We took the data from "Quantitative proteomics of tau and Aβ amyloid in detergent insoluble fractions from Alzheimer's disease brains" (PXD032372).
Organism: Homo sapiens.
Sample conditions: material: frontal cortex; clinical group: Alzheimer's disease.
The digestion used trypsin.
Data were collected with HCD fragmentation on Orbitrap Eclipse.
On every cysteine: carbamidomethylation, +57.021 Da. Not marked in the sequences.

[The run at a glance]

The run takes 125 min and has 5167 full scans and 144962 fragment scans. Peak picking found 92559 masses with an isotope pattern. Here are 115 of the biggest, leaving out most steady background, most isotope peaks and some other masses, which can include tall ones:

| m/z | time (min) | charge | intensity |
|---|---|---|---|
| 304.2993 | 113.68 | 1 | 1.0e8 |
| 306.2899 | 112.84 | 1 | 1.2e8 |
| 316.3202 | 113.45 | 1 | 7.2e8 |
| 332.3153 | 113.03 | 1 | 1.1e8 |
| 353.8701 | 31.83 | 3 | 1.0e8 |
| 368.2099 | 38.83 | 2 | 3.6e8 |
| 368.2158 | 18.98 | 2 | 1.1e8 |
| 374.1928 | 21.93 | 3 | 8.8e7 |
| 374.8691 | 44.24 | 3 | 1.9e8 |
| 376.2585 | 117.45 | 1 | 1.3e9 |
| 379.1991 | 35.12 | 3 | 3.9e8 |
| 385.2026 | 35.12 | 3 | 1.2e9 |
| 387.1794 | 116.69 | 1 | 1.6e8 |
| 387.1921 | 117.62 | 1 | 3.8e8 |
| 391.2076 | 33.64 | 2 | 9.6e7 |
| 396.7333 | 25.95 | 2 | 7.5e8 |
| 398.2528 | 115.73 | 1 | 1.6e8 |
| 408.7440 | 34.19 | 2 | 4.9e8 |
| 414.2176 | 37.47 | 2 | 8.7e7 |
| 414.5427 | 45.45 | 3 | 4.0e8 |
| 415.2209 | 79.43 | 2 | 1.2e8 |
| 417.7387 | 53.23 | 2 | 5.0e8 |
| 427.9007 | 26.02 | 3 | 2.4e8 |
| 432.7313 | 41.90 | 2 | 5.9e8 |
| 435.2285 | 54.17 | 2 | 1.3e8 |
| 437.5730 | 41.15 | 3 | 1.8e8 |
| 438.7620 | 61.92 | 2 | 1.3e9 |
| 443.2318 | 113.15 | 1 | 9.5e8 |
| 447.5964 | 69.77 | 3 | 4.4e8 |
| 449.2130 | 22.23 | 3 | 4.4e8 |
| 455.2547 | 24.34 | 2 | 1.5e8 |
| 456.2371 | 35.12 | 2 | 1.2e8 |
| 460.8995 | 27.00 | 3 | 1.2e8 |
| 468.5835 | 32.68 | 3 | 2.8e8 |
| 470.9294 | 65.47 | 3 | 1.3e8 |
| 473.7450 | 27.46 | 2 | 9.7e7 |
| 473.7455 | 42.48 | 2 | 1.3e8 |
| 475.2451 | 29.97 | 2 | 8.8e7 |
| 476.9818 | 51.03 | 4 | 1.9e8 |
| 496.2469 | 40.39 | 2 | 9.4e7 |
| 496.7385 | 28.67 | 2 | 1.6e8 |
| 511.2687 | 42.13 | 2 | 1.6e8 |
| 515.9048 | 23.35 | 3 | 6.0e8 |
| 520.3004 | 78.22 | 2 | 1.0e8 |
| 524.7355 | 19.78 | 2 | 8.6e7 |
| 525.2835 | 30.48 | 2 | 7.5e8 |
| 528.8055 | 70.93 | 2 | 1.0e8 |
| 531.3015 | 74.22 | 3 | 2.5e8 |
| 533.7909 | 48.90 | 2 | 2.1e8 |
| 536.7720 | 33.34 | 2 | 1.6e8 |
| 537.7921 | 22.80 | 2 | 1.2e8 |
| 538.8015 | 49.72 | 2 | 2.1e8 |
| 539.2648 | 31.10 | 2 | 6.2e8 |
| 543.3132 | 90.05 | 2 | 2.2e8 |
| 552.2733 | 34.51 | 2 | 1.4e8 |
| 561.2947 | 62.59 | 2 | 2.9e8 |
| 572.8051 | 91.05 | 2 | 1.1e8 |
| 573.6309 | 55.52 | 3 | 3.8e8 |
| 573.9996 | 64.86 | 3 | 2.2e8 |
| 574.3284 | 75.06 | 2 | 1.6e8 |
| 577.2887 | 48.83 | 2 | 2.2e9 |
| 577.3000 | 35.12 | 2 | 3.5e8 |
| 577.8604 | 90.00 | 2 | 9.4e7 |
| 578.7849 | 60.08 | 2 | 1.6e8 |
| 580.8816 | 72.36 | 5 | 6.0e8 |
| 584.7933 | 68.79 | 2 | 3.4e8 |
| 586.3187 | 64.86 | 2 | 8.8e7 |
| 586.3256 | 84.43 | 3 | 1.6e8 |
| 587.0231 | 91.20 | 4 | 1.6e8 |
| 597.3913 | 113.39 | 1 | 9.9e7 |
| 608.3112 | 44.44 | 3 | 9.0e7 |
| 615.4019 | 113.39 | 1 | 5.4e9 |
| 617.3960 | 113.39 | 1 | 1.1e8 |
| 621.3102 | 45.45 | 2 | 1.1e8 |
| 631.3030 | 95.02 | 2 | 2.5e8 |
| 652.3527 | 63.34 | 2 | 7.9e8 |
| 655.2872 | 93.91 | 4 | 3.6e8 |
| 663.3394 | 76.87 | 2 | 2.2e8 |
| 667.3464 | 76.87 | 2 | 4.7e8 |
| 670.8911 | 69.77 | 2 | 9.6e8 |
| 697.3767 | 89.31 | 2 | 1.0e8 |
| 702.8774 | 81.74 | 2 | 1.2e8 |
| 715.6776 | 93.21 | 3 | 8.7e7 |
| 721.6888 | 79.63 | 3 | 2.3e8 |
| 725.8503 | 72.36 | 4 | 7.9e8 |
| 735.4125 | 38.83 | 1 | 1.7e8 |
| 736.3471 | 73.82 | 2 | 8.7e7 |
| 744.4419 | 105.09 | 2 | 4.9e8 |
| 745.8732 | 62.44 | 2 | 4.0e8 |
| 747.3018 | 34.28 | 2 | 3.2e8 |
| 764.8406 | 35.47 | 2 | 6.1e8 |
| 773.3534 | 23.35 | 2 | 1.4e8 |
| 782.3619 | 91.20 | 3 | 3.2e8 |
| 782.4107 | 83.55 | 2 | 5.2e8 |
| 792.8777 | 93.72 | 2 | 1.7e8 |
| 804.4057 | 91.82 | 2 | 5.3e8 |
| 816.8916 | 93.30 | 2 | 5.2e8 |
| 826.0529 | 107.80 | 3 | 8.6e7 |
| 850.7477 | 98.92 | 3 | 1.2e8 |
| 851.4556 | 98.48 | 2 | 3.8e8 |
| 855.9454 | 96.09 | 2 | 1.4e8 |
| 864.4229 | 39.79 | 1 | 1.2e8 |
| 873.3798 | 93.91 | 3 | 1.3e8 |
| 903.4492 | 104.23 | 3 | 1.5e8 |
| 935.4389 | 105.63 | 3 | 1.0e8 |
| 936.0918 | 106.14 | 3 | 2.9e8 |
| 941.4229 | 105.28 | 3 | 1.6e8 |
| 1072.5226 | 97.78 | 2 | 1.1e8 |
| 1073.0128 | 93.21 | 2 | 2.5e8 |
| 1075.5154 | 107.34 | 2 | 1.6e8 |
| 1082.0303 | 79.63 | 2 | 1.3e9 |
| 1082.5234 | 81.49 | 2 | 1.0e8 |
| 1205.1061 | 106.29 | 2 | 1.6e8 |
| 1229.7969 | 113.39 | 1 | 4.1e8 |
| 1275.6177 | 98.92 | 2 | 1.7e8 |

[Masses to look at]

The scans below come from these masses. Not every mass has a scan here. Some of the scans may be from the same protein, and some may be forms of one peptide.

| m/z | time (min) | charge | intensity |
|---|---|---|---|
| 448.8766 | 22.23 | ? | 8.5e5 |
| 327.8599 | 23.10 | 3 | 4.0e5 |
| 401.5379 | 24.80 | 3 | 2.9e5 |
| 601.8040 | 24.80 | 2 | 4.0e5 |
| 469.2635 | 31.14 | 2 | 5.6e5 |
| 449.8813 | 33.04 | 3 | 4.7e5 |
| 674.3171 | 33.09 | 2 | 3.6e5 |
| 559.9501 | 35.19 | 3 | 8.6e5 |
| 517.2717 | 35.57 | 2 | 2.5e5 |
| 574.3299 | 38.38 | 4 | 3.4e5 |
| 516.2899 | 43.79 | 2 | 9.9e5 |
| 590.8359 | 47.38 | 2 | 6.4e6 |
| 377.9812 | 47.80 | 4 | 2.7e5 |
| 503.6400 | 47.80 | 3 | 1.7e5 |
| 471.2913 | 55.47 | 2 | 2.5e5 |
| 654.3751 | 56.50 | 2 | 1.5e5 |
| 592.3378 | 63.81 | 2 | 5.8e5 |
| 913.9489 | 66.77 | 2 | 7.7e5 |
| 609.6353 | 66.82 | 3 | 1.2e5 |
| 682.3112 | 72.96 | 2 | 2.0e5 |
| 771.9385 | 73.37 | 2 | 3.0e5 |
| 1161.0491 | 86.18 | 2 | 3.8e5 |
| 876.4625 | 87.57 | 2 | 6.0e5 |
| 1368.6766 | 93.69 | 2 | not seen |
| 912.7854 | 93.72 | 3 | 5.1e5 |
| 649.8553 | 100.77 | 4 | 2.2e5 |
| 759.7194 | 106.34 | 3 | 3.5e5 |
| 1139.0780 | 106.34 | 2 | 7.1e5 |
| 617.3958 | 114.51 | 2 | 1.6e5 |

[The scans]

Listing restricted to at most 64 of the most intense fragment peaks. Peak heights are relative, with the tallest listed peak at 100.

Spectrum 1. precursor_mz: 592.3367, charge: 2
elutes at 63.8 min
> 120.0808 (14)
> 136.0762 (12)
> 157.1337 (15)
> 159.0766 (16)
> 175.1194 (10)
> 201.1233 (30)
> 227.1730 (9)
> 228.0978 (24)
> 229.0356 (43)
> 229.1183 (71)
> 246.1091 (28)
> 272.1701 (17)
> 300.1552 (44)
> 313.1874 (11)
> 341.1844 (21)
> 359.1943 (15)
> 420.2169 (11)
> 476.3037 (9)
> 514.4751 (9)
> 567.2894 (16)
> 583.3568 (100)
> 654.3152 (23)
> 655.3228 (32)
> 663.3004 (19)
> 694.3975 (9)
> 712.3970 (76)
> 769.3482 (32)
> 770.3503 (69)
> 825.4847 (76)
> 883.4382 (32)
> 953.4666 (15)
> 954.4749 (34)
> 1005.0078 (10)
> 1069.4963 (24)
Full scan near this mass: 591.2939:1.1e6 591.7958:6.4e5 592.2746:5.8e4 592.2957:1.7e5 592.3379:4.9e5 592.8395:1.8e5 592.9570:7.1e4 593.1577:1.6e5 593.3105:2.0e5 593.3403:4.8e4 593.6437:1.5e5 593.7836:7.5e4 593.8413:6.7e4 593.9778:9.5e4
Proposed sequence: TGSLIEPTIPR (99%)
Identified fragments: 159.0766: b2; 175.1194: y1; 201.1233: SL internal; 228.0978: b3-H2O; 246.1091: b3; 272.1701: y2; 341.1844: b4-H2O; 359.1943: b4; 583.3568: y5; 712.3970: y6; 825.4847: y7
Likely also present: LDALDSFGSTR (2+), giving 229.1183: b2; 300.1552: b3; 567.2894: y5; 769.3482: y7; 953.4666: y9

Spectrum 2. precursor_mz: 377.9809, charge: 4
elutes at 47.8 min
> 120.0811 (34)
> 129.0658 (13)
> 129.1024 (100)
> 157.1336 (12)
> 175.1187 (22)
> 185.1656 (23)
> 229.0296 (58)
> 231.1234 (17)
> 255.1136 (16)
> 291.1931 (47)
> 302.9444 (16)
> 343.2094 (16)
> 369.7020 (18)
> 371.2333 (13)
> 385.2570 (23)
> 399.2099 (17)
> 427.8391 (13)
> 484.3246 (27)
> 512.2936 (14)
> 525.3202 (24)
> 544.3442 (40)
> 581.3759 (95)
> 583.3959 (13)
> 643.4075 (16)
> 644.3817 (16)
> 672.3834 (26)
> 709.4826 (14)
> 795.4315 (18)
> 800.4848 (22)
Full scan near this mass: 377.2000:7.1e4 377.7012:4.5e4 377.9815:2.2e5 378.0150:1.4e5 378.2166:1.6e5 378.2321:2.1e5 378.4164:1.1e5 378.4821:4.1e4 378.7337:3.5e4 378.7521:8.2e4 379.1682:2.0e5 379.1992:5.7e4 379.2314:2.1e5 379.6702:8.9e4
Proposed sequence: GAVRPTAFKPVLPR (90%)
Identified fragments: 120.0811: immonium F; 129.0658: b2; 175.1187: y1; 291.1931: y5(2+); 385.2570: y3; 484.3246: y4; 581.3759: y5; 709.4826: y6

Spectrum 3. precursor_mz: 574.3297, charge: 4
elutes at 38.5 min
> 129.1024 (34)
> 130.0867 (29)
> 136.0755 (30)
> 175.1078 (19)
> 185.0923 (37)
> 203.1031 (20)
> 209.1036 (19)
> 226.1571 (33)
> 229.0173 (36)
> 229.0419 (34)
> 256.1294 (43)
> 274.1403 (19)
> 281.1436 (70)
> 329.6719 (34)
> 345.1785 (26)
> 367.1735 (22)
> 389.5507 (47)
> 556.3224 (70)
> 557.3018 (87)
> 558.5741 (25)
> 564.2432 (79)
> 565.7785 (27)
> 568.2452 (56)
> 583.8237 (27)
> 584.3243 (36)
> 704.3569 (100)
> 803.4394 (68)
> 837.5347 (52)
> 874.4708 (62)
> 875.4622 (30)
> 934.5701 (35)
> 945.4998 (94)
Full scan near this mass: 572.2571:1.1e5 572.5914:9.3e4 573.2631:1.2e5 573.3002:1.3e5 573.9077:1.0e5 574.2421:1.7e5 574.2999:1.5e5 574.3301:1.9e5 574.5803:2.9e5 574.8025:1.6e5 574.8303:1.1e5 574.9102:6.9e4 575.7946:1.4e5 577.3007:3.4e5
Proposed sequence: AHGTPPPVSPKPPPPPTAPKPVK (90%)
Identified fragments: 129.1024: y1-H2O; 130.0867: y1-NH3; 209.1036: b2; 256.1294: GTP internal; 281.1436: b6(2+); 329.6719: b7(2+); 367.1735: b4; 389.5507: b12(3+); 556.3224: y11-NH3(2+); 583.8237: b12(2+); 584.3243: b12(2+) iso1; 837.5347: y8; 934.5701: y9

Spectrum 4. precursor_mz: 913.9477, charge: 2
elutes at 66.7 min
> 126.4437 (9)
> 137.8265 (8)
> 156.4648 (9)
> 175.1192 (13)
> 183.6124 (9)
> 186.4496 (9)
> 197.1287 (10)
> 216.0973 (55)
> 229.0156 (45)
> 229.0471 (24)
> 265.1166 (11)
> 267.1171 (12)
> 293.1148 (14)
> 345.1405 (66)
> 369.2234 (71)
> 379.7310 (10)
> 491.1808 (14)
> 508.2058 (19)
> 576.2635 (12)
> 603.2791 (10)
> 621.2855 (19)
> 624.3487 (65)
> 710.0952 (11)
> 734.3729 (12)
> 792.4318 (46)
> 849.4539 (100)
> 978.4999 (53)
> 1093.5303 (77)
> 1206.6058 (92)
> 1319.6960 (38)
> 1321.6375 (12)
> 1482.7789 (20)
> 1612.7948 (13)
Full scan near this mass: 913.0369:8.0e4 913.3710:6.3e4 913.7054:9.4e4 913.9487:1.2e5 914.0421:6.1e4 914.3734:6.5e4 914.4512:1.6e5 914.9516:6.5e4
Proposed sequence: SQEYLLDEGPAPGTPPR (99%)
Identified fragments: 175.1192: y1; 216.0973: b2; 265.1166: EY-CO internal; 293.1148: EY internal; 345.1405: b3; 369.2234: y3; 491.1808: b4-NH3; 508.2058: b4; 603.2791: b5-H2O; 621.2855: b5; 624.3487: y6; 734.3729: b6; 792.4318: y8; 849.4539: y9; 978.4999: y10; 1093.5303: y11; 1206.6058: y12; 1319.6960: y13; 1482.7789: y14

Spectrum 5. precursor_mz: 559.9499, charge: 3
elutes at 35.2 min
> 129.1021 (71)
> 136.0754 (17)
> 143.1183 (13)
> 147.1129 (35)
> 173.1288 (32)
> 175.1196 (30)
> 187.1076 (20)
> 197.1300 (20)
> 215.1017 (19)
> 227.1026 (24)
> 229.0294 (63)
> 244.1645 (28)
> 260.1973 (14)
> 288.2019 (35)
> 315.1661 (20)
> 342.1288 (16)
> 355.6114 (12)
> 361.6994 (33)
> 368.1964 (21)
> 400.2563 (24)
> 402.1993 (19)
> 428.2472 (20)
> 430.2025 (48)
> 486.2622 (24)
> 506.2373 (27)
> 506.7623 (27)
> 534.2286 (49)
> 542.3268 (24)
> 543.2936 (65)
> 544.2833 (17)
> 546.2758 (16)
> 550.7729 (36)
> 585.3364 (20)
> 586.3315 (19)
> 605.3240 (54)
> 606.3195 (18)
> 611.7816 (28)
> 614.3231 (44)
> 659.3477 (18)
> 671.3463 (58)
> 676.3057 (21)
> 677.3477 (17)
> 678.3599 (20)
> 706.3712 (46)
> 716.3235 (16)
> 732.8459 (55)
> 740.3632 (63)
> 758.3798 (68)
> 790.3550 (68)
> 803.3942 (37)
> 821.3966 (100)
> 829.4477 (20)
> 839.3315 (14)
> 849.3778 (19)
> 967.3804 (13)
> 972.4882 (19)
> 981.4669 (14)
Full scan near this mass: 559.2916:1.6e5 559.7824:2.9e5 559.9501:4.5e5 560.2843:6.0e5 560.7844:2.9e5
Proposed sequence: RASDLAGSVDTGSAGSVK (99%)
Identified fragments: 129.1021: y1-H2O; 147.1129: y1; 187.1076: y4-NH3(2+); 315.1661: AGSV internal; 402.1993: y9-H2O(2+); 430.2025: b4; 543.2936: b5; 586.3315: a6; 605.3240: y7; 614.3231: b6; 671.3463: b7; 706.3712: y8; 740.3632: b8-H2O; 758.3798: b8; 803.3942: y9-H2O; 821.3966: y9; 972.4882: b10

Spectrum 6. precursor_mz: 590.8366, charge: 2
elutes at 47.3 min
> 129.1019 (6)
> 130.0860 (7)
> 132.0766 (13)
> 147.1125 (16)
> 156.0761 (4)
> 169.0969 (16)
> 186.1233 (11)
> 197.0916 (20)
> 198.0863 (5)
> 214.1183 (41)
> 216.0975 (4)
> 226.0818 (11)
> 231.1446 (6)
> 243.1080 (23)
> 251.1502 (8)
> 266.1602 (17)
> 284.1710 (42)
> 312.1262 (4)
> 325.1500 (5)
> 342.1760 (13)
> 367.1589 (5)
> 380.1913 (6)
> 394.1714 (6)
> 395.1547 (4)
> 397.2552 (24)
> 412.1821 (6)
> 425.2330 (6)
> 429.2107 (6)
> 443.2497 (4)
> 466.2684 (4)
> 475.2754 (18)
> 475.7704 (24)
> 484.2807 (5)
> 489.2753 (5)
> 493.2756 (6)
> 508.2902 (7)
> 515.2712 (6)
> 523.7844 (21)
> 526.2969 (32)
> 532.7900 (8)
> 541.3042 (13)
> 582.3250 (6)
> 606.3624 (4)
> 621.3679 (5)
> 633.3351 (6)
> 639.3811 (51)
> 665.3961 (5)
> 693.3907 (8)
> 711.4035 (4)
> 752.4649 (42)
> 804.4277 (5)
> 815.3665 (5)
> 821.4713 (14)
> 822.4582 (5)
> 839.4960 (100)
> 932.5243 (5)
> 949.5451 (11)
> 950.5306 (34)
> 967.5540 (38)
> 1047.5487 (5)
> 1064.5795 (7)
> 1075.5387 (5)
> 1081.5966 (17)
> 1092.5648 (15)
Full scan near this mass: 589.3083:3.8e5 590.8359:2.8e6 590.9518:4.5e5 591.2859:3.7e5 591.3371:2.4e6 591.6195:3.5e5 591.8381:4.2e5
Proposed sequence: not identified

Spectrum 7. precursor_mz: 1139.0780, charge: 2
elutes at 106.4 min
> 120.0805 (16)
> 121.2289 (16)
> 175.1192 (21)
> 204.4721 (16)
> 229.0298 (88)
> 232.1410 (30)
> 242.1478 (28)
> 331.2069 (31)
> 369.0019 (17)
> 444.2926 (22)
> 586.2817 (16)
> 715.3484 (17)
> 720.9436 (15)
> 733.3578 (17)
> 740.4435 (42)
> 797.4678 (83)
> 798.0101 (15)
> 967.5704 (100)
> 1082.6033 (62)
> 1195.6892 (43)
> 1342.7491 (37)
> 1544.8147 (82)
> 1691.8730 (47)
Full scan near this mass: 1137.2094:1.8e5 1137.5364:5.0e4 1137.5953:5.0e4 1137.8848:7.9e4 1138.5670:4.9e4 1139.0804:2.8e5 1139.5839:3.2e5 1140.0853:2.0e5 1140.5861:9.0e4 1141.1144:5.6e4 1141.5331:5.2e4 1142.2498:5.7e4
Proposed sequence: LGAESQFSDFLDGLGPAQIVGR (99%)
Identified fragments: 120.0805: immonium F; 175.1192: y1; 232.1410: y2; 242.1478: b3; 331.2069: y3; 444.2926: y4; 586.2817: b6; 715.3484: b7-H2O; 733.3578: b7; 740.4435: y7; 797.4678: y8; 967.5704: y10; 1082.6033: y11; 1195.6892: y12; 1342.7491: y13; 1544.8147: y15; 1691.8730: y16

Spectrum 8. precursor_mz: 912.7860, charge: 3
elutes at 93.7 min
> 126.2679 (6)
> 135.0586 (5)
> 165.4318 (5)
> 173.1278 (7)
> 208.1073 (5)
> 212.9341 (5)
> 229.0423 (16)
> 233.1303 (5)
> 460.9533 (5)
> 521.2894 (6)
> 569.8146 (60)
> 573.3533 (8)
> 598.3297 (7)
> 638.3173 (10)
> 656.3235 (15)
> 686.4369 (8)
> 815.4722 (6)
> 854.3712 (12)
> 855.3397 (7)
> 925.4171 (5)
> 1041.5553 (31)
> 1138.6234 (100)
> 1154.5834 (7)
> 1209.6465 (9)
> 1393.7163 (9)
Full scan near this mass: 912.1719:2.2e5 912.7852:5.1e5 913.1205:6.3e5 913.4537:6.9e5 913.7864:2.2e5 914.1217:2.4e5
Proposed sequence: AGTEPSLPQGSSSSGPSAPPEEIWVLR (90%)
Identified fragments: 521.2894: y8(2+); 569.8146: y9(2+); 573.3533: y4; 638.3173: b7-H2O; 656.3235: b7; 686.4369: y5; 815.4722: y6; 1041.5553: y8; 1138.6234: y9; 1209.6465: y10

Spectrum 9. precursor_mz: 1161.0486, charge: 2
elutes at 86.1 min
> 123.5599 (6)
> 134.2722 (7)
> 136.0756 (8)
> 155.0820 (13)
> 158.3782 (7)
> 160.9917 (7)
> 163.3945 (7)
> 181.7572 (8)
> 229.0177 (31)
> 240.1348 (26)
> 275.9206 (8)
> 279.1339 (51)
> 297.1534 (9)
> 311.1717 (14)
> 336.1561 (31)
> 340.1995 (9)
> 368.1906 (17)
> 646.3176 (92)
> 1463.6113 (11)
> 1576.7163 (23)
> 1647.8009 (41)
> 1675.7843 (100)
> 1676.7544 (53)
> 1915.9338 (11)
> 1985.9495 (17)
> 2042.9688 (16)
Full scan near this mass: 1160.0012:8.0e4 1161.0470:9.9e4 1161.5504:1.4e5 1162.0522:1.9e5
Proposed sequence: YAASDSEPERDELLVPAAAGPY (60%)
Identified fragments: 136.0756: immonium Y; 155.0820: GP internal; 240.1348: PAA internal; 279.1339: y2; 297.1534: AAGP internal; 311.1717: PAAA internal; 336.1561: y3; 368.1906: PAAAG internal; 646.3176: y7; 1576.7163: b14; 1675.7843: b15; 1985.9495: b19; 2042.9688: b20

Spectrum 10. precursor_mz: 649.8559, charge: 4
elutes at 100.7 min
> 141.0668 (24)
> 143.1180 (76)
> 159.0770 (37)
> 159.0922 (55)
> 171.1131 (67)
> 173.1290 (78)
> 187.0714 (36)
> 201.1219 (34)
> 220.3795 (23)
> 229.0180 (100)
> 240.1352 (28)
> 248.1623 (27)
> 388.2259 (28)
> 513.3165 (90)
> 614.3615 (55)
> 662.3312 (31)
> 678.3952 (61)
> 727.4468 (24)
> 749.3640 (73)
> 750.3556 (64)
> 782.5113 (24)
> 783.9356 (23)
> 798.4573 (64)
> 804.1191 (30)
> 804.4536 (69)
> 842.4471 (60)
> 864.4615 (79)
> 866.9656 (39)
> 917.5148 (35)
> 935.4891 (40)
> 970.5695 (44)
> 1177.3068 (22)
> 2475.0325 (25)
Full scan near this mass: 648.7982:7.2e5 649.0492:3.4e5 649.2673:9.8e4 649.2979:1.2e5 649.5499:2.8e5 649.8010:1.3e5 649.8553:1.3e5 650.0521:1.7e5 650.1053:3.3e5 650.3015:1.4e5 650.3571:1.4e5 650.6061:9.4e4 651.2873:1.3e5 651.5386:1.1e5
Proposed sequence: ADPVRPIDPAAWLSHTAALTGALPR (90%)
Identified fragments: 159.0770: a2; 159.0922: immonium W; 187.0714: b2; 240.1352: PAA internal; 513.3165: y5; 614.3615: y6; 678.3952: PVRPID internal; 727.4468: y7; 804.1191: y23(3+); 804.4536: y23(3+) iso1; 842.4471: y24(3+); 864.4615: b8; 866.9656: y17(2+); 935.4891: b18(2+); 970.5695: y10

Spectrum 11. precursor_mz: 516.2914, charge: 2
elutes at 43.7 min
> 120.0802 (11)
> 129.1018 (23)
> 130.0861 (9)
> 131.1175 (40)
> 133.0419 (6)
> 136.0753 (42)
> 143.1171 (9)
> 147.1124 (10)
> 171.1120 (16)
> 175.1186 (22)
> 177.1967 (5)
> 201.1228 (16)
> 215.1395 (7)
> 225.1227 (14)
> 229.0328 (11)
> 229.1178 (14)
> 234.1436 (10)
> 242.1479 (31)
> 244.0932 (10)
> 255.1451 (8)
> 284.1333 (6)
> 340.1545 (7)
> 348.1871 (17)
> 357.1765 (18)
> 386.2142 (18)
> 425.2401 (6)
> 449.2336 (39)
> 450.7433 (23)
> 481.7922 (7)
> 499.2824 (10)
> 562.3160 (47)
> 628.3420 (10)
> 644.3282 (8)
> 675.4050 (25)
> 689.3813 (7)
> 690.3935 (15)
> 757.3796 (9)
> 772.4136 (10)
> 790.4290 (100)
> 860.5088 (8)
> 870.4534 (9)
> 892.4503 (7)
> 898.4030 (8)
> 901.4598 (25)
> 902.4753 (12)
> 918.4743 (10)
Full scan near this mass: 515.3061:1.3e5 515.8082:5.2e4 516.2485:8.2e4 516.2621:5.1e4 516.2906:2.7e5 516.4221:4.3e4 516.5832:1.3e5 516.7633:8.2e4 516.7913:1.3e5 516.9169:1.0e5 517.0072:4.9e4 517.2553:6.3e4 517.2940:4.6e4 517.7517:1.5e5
Proposed sequence: LQDILTNSK (99%)
Identified fragments: 129.1018: y1-H2O; 130.0861: y1-NH3; 147.1124: y1; 201.1228: DI-CO internal; 215.1395: LT internal; 225.1227: y4(2+); 229.1178: DI internal; 234.1436: y2; 242.1479: b2; 244.0932: QD internal; 340.1545: b3-NH3; 348.1871: y3; 357.1765: b3; 449.2336: y4; 450.7433: y8-H2O(2+); 562.3160: y5; 675.4050: y6; 772.4136: y7-H2O; 790.4290: y7; 901.4598: y8-NH3; 918.4743: y8

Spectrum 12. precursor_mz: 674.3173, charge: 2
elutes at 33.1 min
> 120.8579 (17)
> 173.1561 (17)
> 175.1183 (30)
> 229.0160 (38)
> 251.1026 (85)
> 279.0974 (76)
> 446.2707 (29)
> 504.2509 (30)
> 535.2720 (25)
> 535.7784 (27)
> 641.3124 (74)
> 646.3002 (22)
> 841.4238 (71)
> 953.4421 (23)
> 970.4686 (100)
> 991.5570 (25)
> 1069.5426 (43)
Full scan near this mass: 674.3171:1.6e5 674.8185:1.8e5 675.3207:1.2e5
Proposed sequence: DYVESLHQNSR (99%)
Identified fragments: 175.1183: y1; 251.1026: a2; 279.0974: b2; 504.2509: y4; 535.2720: y9(2+); 535.7784: y9(2+) iso1; 641.3124: y5; 841.4238: y7; 953.4421: y8-NH3; 970.4686: y8; 1069.5426: y9

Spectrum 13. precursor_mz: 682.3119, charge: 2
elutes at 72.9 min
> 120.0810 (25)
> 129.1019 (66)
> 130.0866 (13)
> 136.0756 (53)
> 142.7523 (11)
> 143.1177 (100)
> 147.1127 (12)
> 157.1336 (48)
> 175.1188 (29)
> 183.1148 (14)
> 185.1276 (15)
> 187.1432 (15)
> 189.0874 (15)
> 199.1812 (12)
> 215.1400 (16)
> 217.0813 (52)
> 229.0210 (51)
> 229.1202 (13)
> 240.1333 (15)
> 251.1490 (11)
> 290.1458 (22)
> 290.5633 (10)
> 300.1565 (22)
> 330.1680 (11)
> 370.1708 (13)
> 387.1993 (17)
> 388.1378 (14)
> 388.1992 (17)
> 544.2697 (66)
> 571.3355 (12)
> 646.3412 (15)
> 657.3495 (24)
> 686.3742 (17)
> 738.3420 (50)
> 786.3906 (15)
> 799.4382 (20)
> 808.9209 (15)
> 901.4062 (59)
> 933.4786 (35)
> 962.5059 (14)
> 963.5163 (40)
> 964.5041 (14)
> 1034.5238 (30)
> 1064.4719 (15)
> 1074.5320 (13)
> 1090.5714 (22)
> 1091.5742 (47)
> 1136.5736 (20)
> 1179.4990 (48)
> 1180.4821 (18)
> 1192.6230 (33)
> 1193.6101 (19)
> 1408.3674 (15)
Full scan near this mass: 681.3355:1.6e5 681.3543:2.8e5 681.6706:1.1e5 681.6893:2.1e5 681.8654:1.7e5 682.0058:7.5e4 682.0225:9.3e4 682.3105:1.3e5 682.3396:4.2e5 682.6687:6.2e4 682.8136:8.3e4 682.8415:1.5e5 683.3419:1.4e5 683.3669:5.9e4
Proposed sequence: ALDYYGLYDDR (99%)
Identified fragments: 136.0756: immonium Y; 157.1336: a2; 175.1188: y1; 185.1276: b2; 290.1458: y2; 300.1565: b3; 738.3420: y6; 901.4062: y7; 1064.4719: y8; 1179.4990: y9

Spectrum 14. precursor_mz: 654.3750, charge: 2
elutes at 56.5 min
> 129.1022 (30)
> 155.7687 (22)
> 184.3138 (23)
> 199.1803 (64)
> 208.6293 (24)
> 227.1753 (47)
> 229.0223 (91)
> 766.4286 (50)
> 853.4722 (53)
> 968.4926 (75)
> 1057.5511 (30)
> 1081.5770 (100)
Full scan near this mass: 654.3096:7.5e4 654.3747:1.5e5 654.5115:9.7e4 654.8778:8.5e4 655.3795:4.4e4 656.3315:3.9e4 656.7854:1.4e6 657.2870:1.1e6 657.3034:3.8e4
Proposed sequence: LLLDSGINAHVR (90%)
Identified fragments: 199.1803: a2; 227.1753: b2; 766.4286: y7; 853.4722: y8; 968.4926: y9; 1081.5770: y10

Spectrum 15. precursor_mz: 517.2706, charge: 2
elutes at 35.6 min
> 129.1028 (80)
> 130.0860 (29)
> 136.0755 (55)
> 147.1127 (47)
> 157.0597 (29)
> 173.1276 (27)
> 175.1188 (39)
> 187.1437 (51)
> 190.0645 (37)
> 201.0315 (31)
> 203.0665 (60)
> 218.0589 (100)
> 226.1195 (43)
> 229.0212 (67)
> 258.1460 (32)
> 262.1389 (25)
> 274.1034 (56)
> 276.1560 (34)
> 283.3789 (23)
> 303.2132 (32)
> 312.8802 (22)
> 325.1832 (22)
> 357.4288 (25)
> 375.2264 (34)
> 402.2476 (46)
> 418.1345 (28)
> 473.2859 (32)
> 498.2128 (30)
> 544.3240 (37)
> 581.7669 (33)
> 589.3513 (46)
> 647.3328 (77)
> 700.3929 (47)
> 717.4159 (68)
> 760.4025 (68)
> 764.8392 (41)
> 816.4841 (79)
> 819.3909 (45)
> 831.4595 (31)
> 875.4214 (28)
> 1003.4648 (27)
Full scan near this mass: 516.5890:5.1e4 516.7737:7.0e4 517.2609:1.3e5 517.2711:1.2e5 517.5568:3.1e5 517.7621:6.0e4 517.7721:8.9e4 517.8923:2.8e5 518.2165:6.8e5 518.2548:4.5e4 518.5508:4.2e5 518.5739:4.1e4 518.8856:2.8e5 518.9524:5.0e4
Proposed sequence: GCVQTLVEK (99%)
Identified fragments: 129.1028: y1-H2O; 130.0860: y1-NH3; 147.1127: y1; 190.0645: a2; 218.0589: b2; 258.1460: y2-H2O; 276.1560: y2; 375.2264: y3; 589.3513: y5; 700.3929: y6-NH3; 717.4159: y6; 816.4841: y7

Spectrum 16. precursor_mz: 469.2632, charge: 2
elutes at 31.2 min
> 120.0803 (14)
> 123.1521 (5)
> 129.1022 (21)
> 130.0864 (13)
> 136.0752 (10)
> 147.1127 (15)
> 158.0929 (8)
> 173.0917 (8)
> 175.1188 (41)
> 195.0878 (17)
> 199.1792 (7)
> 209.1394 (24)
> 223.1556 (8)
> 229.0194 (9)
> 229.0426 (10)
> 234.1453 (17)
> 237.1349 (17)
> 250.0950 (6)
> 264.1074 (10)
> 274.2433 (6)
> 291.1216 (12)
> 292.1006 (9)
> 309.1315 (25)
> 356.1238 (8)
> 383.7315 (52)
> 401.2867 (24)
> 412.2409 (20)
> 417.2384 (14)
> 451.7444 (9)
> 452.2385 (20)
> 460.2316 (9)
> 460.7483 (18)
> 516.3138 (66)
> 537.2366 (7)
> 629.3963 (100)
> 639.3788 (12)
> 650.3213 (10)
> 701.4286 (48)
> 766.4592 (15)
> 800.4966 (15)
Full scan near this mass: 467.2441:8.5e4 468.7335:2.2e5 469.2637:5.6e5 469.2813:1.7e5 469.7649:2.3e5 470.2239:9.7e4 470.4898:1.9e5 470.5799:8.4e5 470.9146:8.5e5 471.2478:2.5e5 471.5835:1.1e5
Proposed sequence: NGHIDIIR (99%)
Identified fragments: 158.0929: y1-NH3; 175.1188: y1; 195.0878: GH internal; 291.1216: b3-H2O; 292.1006: b3-NH3; 309.1315: b3; 383.7315: y6(2+); 401.2867: y3; 412.2409: y7(2+); 460.7483: precursor-NH3(2+); 516.3138: y4; 537.2366: b5; 629.3963: y5; 650.3213: b6; 766.4592: y6

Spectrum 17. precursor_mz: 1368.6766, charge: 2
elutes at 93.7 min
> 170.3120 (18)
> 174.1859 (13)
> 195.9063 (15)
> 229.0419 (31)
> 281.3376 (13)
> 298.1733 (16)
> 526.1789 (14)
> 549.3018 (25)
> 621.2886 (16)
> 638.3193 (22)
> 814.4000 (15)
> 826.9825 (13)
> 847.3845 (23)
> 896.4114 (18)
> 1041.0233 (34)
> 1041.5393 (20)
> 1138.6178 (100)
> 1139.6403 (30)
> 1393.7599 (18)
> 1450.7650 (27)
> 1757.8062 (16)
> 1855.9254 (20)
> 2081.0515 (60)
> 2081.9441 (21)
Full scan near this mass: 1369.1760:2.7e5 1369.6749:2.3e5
Proposed sequence: AGTEPSLPQGSSSSGPSAPPEEIWVLR (60%)
Identified fragments: 638.3193: b7-H2O; 1041.0233: y20(2+); 1138.6178: y9; 1393.7599: y12; 1450.7650: y13; 1855.9254: y18; 2081.0515: y20

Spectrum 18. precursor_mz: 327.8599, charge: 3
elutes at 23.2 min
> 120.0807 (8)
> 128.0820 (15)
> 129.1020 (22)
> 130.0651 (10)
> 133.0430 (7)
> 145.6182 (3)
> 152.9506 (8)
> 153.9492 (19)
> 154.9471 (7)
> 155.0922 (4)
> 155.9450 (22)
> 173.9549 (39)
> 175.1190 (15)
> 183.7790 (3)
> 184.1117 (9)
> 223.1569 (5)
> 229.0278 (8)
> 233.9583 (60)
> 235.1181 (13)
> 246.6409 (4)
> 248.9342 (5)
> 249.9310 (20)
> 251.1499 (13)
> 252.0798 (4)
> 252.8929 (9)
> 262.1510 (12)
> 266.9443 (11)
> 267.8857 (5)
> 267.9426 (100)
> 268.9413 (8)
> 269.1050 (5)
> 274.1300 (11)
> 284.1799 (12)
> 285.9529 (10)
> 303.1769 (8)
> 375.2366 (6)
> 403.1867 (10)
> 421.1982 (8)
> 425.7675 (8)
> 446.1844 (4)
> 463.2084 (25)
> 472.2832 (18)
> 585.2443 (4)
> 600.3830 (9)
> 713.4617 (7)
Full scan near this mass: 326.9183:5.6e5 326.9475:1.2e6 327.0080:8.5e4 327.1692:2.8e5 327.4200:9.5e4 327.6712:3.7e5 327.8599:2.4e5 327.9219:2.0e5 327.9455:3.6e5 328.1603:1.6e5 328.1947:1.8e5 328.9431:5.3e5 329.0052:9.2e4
Proposed sequence: MHLKPISR (90%)
Identified fragments: 175.1190: y1; 246.6409: b4-H2O(2+); 262.1510: y2; 269.1050: b2; 284.1799: y7(3+); 375.2366: y3; 425.7675: y7(2+); 472.2832: y4; 600.3830: y5; 713.4617: y6

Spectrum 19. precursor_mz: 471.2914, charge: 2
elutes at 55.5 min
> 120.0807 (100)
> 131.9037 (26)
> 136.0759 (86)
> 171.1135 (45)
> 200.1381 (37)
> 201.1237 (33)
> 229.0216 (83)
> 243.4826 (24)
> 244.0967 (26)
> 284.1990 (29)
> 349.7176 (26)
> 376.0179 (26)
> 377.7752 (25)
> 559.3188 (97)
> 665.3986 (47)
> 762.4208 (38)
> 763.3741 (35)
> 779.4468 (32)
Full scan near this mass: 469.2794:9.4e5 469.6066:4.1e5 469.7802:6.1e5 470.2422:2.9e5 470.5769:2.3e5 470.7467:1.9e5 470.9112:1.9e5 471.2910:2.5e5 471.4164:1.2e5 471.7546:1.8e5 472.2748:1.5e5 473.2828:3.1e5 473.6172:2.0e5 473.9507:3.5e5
Proposed sequence: AVLVPSSLR (65%)
Identified fragments: 171.1135: b2; 284.1990: b3; 559.3188: y5

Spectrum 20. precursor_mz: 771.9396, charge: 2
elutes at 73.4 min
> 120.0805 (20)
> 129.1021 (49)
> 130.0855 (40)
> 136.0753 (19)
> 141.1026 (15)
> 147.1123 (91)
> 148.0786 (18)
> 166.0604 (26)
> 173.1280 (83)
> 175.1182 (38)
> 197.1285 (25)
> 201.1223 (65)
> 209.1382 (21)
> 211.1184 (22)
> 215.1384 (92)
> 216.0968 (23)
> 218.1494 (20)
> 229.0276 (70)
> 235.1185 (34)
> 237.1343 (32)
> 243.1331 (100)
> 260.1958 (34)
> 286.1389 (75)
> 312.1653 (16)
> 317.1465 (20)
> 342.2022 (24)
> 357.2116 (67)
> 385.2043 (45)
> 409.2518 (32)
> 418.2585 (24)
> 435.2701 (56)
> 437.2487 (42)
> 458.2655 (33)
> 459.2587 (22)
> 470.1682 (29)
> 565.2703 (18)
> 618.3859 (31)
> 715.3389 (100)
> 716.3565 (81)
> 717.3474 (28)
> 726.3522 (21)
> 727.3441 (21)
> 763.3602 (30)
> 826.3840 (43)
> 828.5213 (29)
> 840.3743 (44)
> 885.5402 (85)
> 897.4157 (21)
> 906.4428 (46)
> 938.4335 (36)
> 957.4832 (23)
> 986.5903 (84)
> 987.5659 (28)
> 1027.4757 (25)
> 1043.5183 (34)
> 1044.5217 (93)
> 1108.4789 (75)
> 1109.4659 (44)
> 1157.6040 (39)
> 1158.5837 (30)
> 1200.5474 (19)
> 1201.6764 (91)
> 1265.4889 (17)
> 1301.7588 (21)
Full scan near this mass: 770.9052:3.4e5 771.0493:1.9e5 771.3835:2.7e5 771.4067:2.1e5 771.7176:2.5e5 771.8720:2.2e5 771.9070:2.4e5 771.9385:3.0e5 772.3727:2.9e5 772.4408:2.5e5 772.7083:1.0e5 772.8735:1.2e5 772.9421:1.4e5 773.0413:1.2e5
Proposed sequence: EIVSQTGPISLTVAK (99%)
Identified fragments: 129.1021: y1-H2O; 130.0855: y1-NH3; 147.1123: y1; 201.1223: y2-NH3; 215.1384: a2; 218.1494: y2; 243.1331: b2; 317.1465: SQT internal; 342.2022: b3; 418.2585: y4; 618.3859: y6; 828.5213: y8; 885.5402: y9; 986.5903: y10; 1201.6764: y12

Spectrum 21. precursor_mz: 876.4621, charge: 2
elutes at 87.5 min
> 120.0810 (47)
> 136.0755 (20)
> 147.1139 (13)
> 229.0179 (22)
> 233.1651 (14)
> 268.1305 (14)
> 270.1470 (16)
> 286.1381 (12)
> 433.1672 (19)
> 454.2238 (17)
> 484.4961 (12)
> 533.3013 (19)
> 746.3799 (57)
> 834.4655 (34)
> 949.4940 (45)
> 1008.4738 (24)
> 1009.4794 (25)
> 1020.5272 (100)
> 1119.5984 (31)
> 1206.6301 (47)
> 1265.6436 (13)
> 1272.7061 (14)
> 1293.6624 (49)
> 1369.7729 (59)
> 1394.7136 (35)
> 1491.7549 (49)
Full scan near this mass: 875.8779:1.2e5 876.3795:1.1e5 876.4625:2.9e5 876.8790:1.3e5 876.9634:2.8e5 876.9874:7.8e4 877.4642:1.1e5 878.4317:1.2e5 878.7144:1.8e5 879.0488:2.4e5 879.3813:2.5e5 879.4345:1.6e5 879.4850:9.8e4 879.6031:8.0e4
Proposed sequence: LFPTSSVADSTLGSLTR (99%)
Identified fragments: 120.0810: immonium F; 233.1651: a2; 268.1305: PTS-H2O internal; 286.1381: PTS internal; 533.3013: y5; 746.3799: y15(2+); 834.4655: y8; 949.4940: y9; 1020.5272: y10; 1119.5984: y11; 1206.6301: y12; 1293.6624: y13; 1394.7136: y14; 1491.7549: y15

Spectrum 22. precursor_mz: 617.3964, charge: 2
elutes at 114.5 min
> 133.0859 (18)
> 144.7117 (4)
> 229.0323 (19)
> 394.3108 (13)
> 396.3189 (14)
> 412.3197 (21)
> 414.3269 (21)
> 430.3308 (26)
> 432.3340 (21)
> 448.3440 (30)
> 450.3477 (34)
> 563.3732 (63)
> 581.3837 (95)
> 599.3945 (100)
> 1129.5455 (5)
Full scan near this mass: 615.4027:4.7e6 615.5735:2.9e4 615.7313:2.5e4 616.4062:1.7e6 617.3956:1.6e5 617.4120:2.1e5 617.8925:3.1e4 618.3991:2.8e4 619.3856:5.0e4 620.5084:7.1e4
Proposed sequence: unidentified

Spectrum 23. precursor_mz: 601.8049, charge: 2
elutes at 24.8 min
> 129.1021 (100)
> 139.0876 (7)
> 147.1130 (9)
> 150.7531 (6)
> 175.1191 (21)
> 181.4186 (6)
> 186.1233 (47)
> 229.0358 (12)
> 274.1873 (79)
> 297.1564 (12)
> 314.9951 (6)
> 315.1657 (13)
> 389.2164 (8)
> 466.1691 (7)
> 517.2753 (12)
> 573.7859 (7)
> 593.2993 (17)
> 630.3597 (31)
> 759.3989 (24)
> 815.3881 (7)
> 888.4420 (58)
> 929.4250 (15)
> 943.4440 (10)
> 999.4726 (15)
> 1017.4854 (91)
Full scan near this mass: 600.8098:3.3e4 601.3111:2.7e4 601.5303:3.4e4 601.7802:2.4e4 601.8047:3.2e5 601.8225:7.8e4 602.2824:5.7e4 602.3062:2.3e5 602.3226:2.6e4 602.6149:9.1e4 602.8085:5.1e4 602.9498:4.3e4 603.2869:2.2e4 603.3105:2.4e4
Proposed sequence: GKEEELQDVR (99%)
Identified fragments: 175.1191: y1; 186.1233: b2; 274.1873: y2; 297.1564: b3-H2O; 315.1657: b3; 389.2164: y3; 517.2753: y4; 593.2993: precursor-NH3(2+); 630.3597: y5; 759.3989: y6; 888.4420: y7; 929.4250: b8; 999.4726: y8-H2O; 1017.4854: y8

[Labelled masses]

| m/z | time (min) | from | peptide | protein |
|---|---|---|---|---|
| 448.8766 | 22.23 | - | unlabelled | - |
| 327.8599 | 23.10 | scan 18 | MHLKPISR | U2AF1 |
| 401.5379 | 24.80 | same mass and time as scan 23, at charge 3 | GKEEELQDVR | GRIPAP1 |
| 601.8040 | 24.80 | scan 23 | GKEEELQDVR | GRIPAP1 |
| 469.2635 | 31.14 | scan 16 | NGHIDIIR | CASKIN1 |
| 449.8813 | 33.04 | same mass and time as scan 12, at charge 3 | DYVESLHQNSR | SGSM1 |
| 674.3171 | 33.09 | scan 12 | DYVESLHQNSR | SGSM1 |
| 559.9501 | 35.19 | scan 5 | RASDLAGSVDTGSAGSVK | CASKIN1 |
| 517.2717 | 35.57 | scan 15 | GCVQTLVEK | TNPO3 |
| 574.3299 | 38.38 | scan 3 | AHGTPPPVSPKPPPPPTAPKPVK | CASKIN1 |
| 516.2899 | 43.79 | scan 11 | LQDILTNSK | GRIPAP1 |
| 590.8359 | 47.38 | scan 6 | unlabelled | - |
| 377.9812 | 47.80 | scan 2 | GAVRPTAFKPVLPR | LZTS1 |
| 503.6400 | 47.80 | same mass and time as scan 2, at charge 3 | GAVRPTAFKPVLPR | LZTS1 |
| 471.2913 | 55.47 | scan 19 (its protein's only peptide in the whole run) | AVLVPSSLR (uncertain) | CERK, if the peptide is right (rests on one peptide) |
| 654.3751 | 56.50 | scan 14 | LLLDSGINAHVR | CASKIN1 |
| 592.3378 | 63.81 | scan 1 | TGSLIEPTIPR | PPFIA2 |
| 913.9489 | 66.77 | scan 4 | SQEYLLDEGPAPGTPPR | CASKIN1 |
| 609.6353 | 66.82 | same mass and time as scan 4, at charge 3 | SQEYLLDEGPAPGTPPR | CASKIN1 |
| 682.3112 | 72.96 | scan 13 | ALDYYGLYDDR | RBM15B |
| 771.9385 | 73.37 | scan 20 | EIVSQTGPISLTVAK | DVL1 (or a close relative) |
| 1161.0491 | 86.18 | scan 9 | YAASDSEPERDELLVPAAAGPY (uncertain) | CASKIN1, if the peptide is right |
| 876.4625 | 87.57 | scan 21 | LFPTSSVADSTLGSLTR | RIMS3 |
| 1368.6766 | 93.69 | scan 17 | AGTEPSLPQGSSSSGPSAPPEEIWVLR (uncertain) | CASKIN1, if the peptide is right |
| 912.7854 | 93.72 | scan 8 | AGTEPSLPQGSSSSGPSAPPEEIWVLR | CASKIN1 |
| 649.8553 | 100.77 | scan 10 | ADPVRPIDPAAWLSHTAALTGALPR | DVL1 |
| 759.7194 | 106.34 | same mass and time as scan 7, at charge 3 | LGAESQFSDFLDGLGPAQIVGR | RIMS3 |
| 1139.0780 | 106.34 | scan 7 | LGAESQFSDFLDGLGPAQIVGR | RIMS3 |
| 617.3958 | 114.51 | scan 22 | unlabelled | - |

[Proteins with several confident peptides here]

- Scans 3, 4, 5, 8, 14 and 16: 6 peptides of Caskin-1 (CASKIN1, Q8WXD9). These scans cover residues 199-206, 239-250, 353-379, 724-740, 985-1002 and 1263-1285 of its 1431 residues. Scans 9 and 17 may belong here too.
- Scans 7 and 21: 2 peptides of Regulating synaptic membrane exocytosis protein 3 (RIMS3, Q9UJD0). These scans cover residues 128-149 and 276-292 of its 308 residues.
- Scans 10 and 20: 2 peptides of Segment polarity protein dishevelled homolog DVL-1 (DVL1, O14640). These scans cover residues 323-337 and 352-376 of its 695 residues. 1 of the peptides could also come from a close relative.
- Scans 11 and 23: 2 peptides of GRIP1-associated protein 1 (GRIPAP1, Q4V328). These scans cover residues 560-569 and 632-640 of its 841 residues.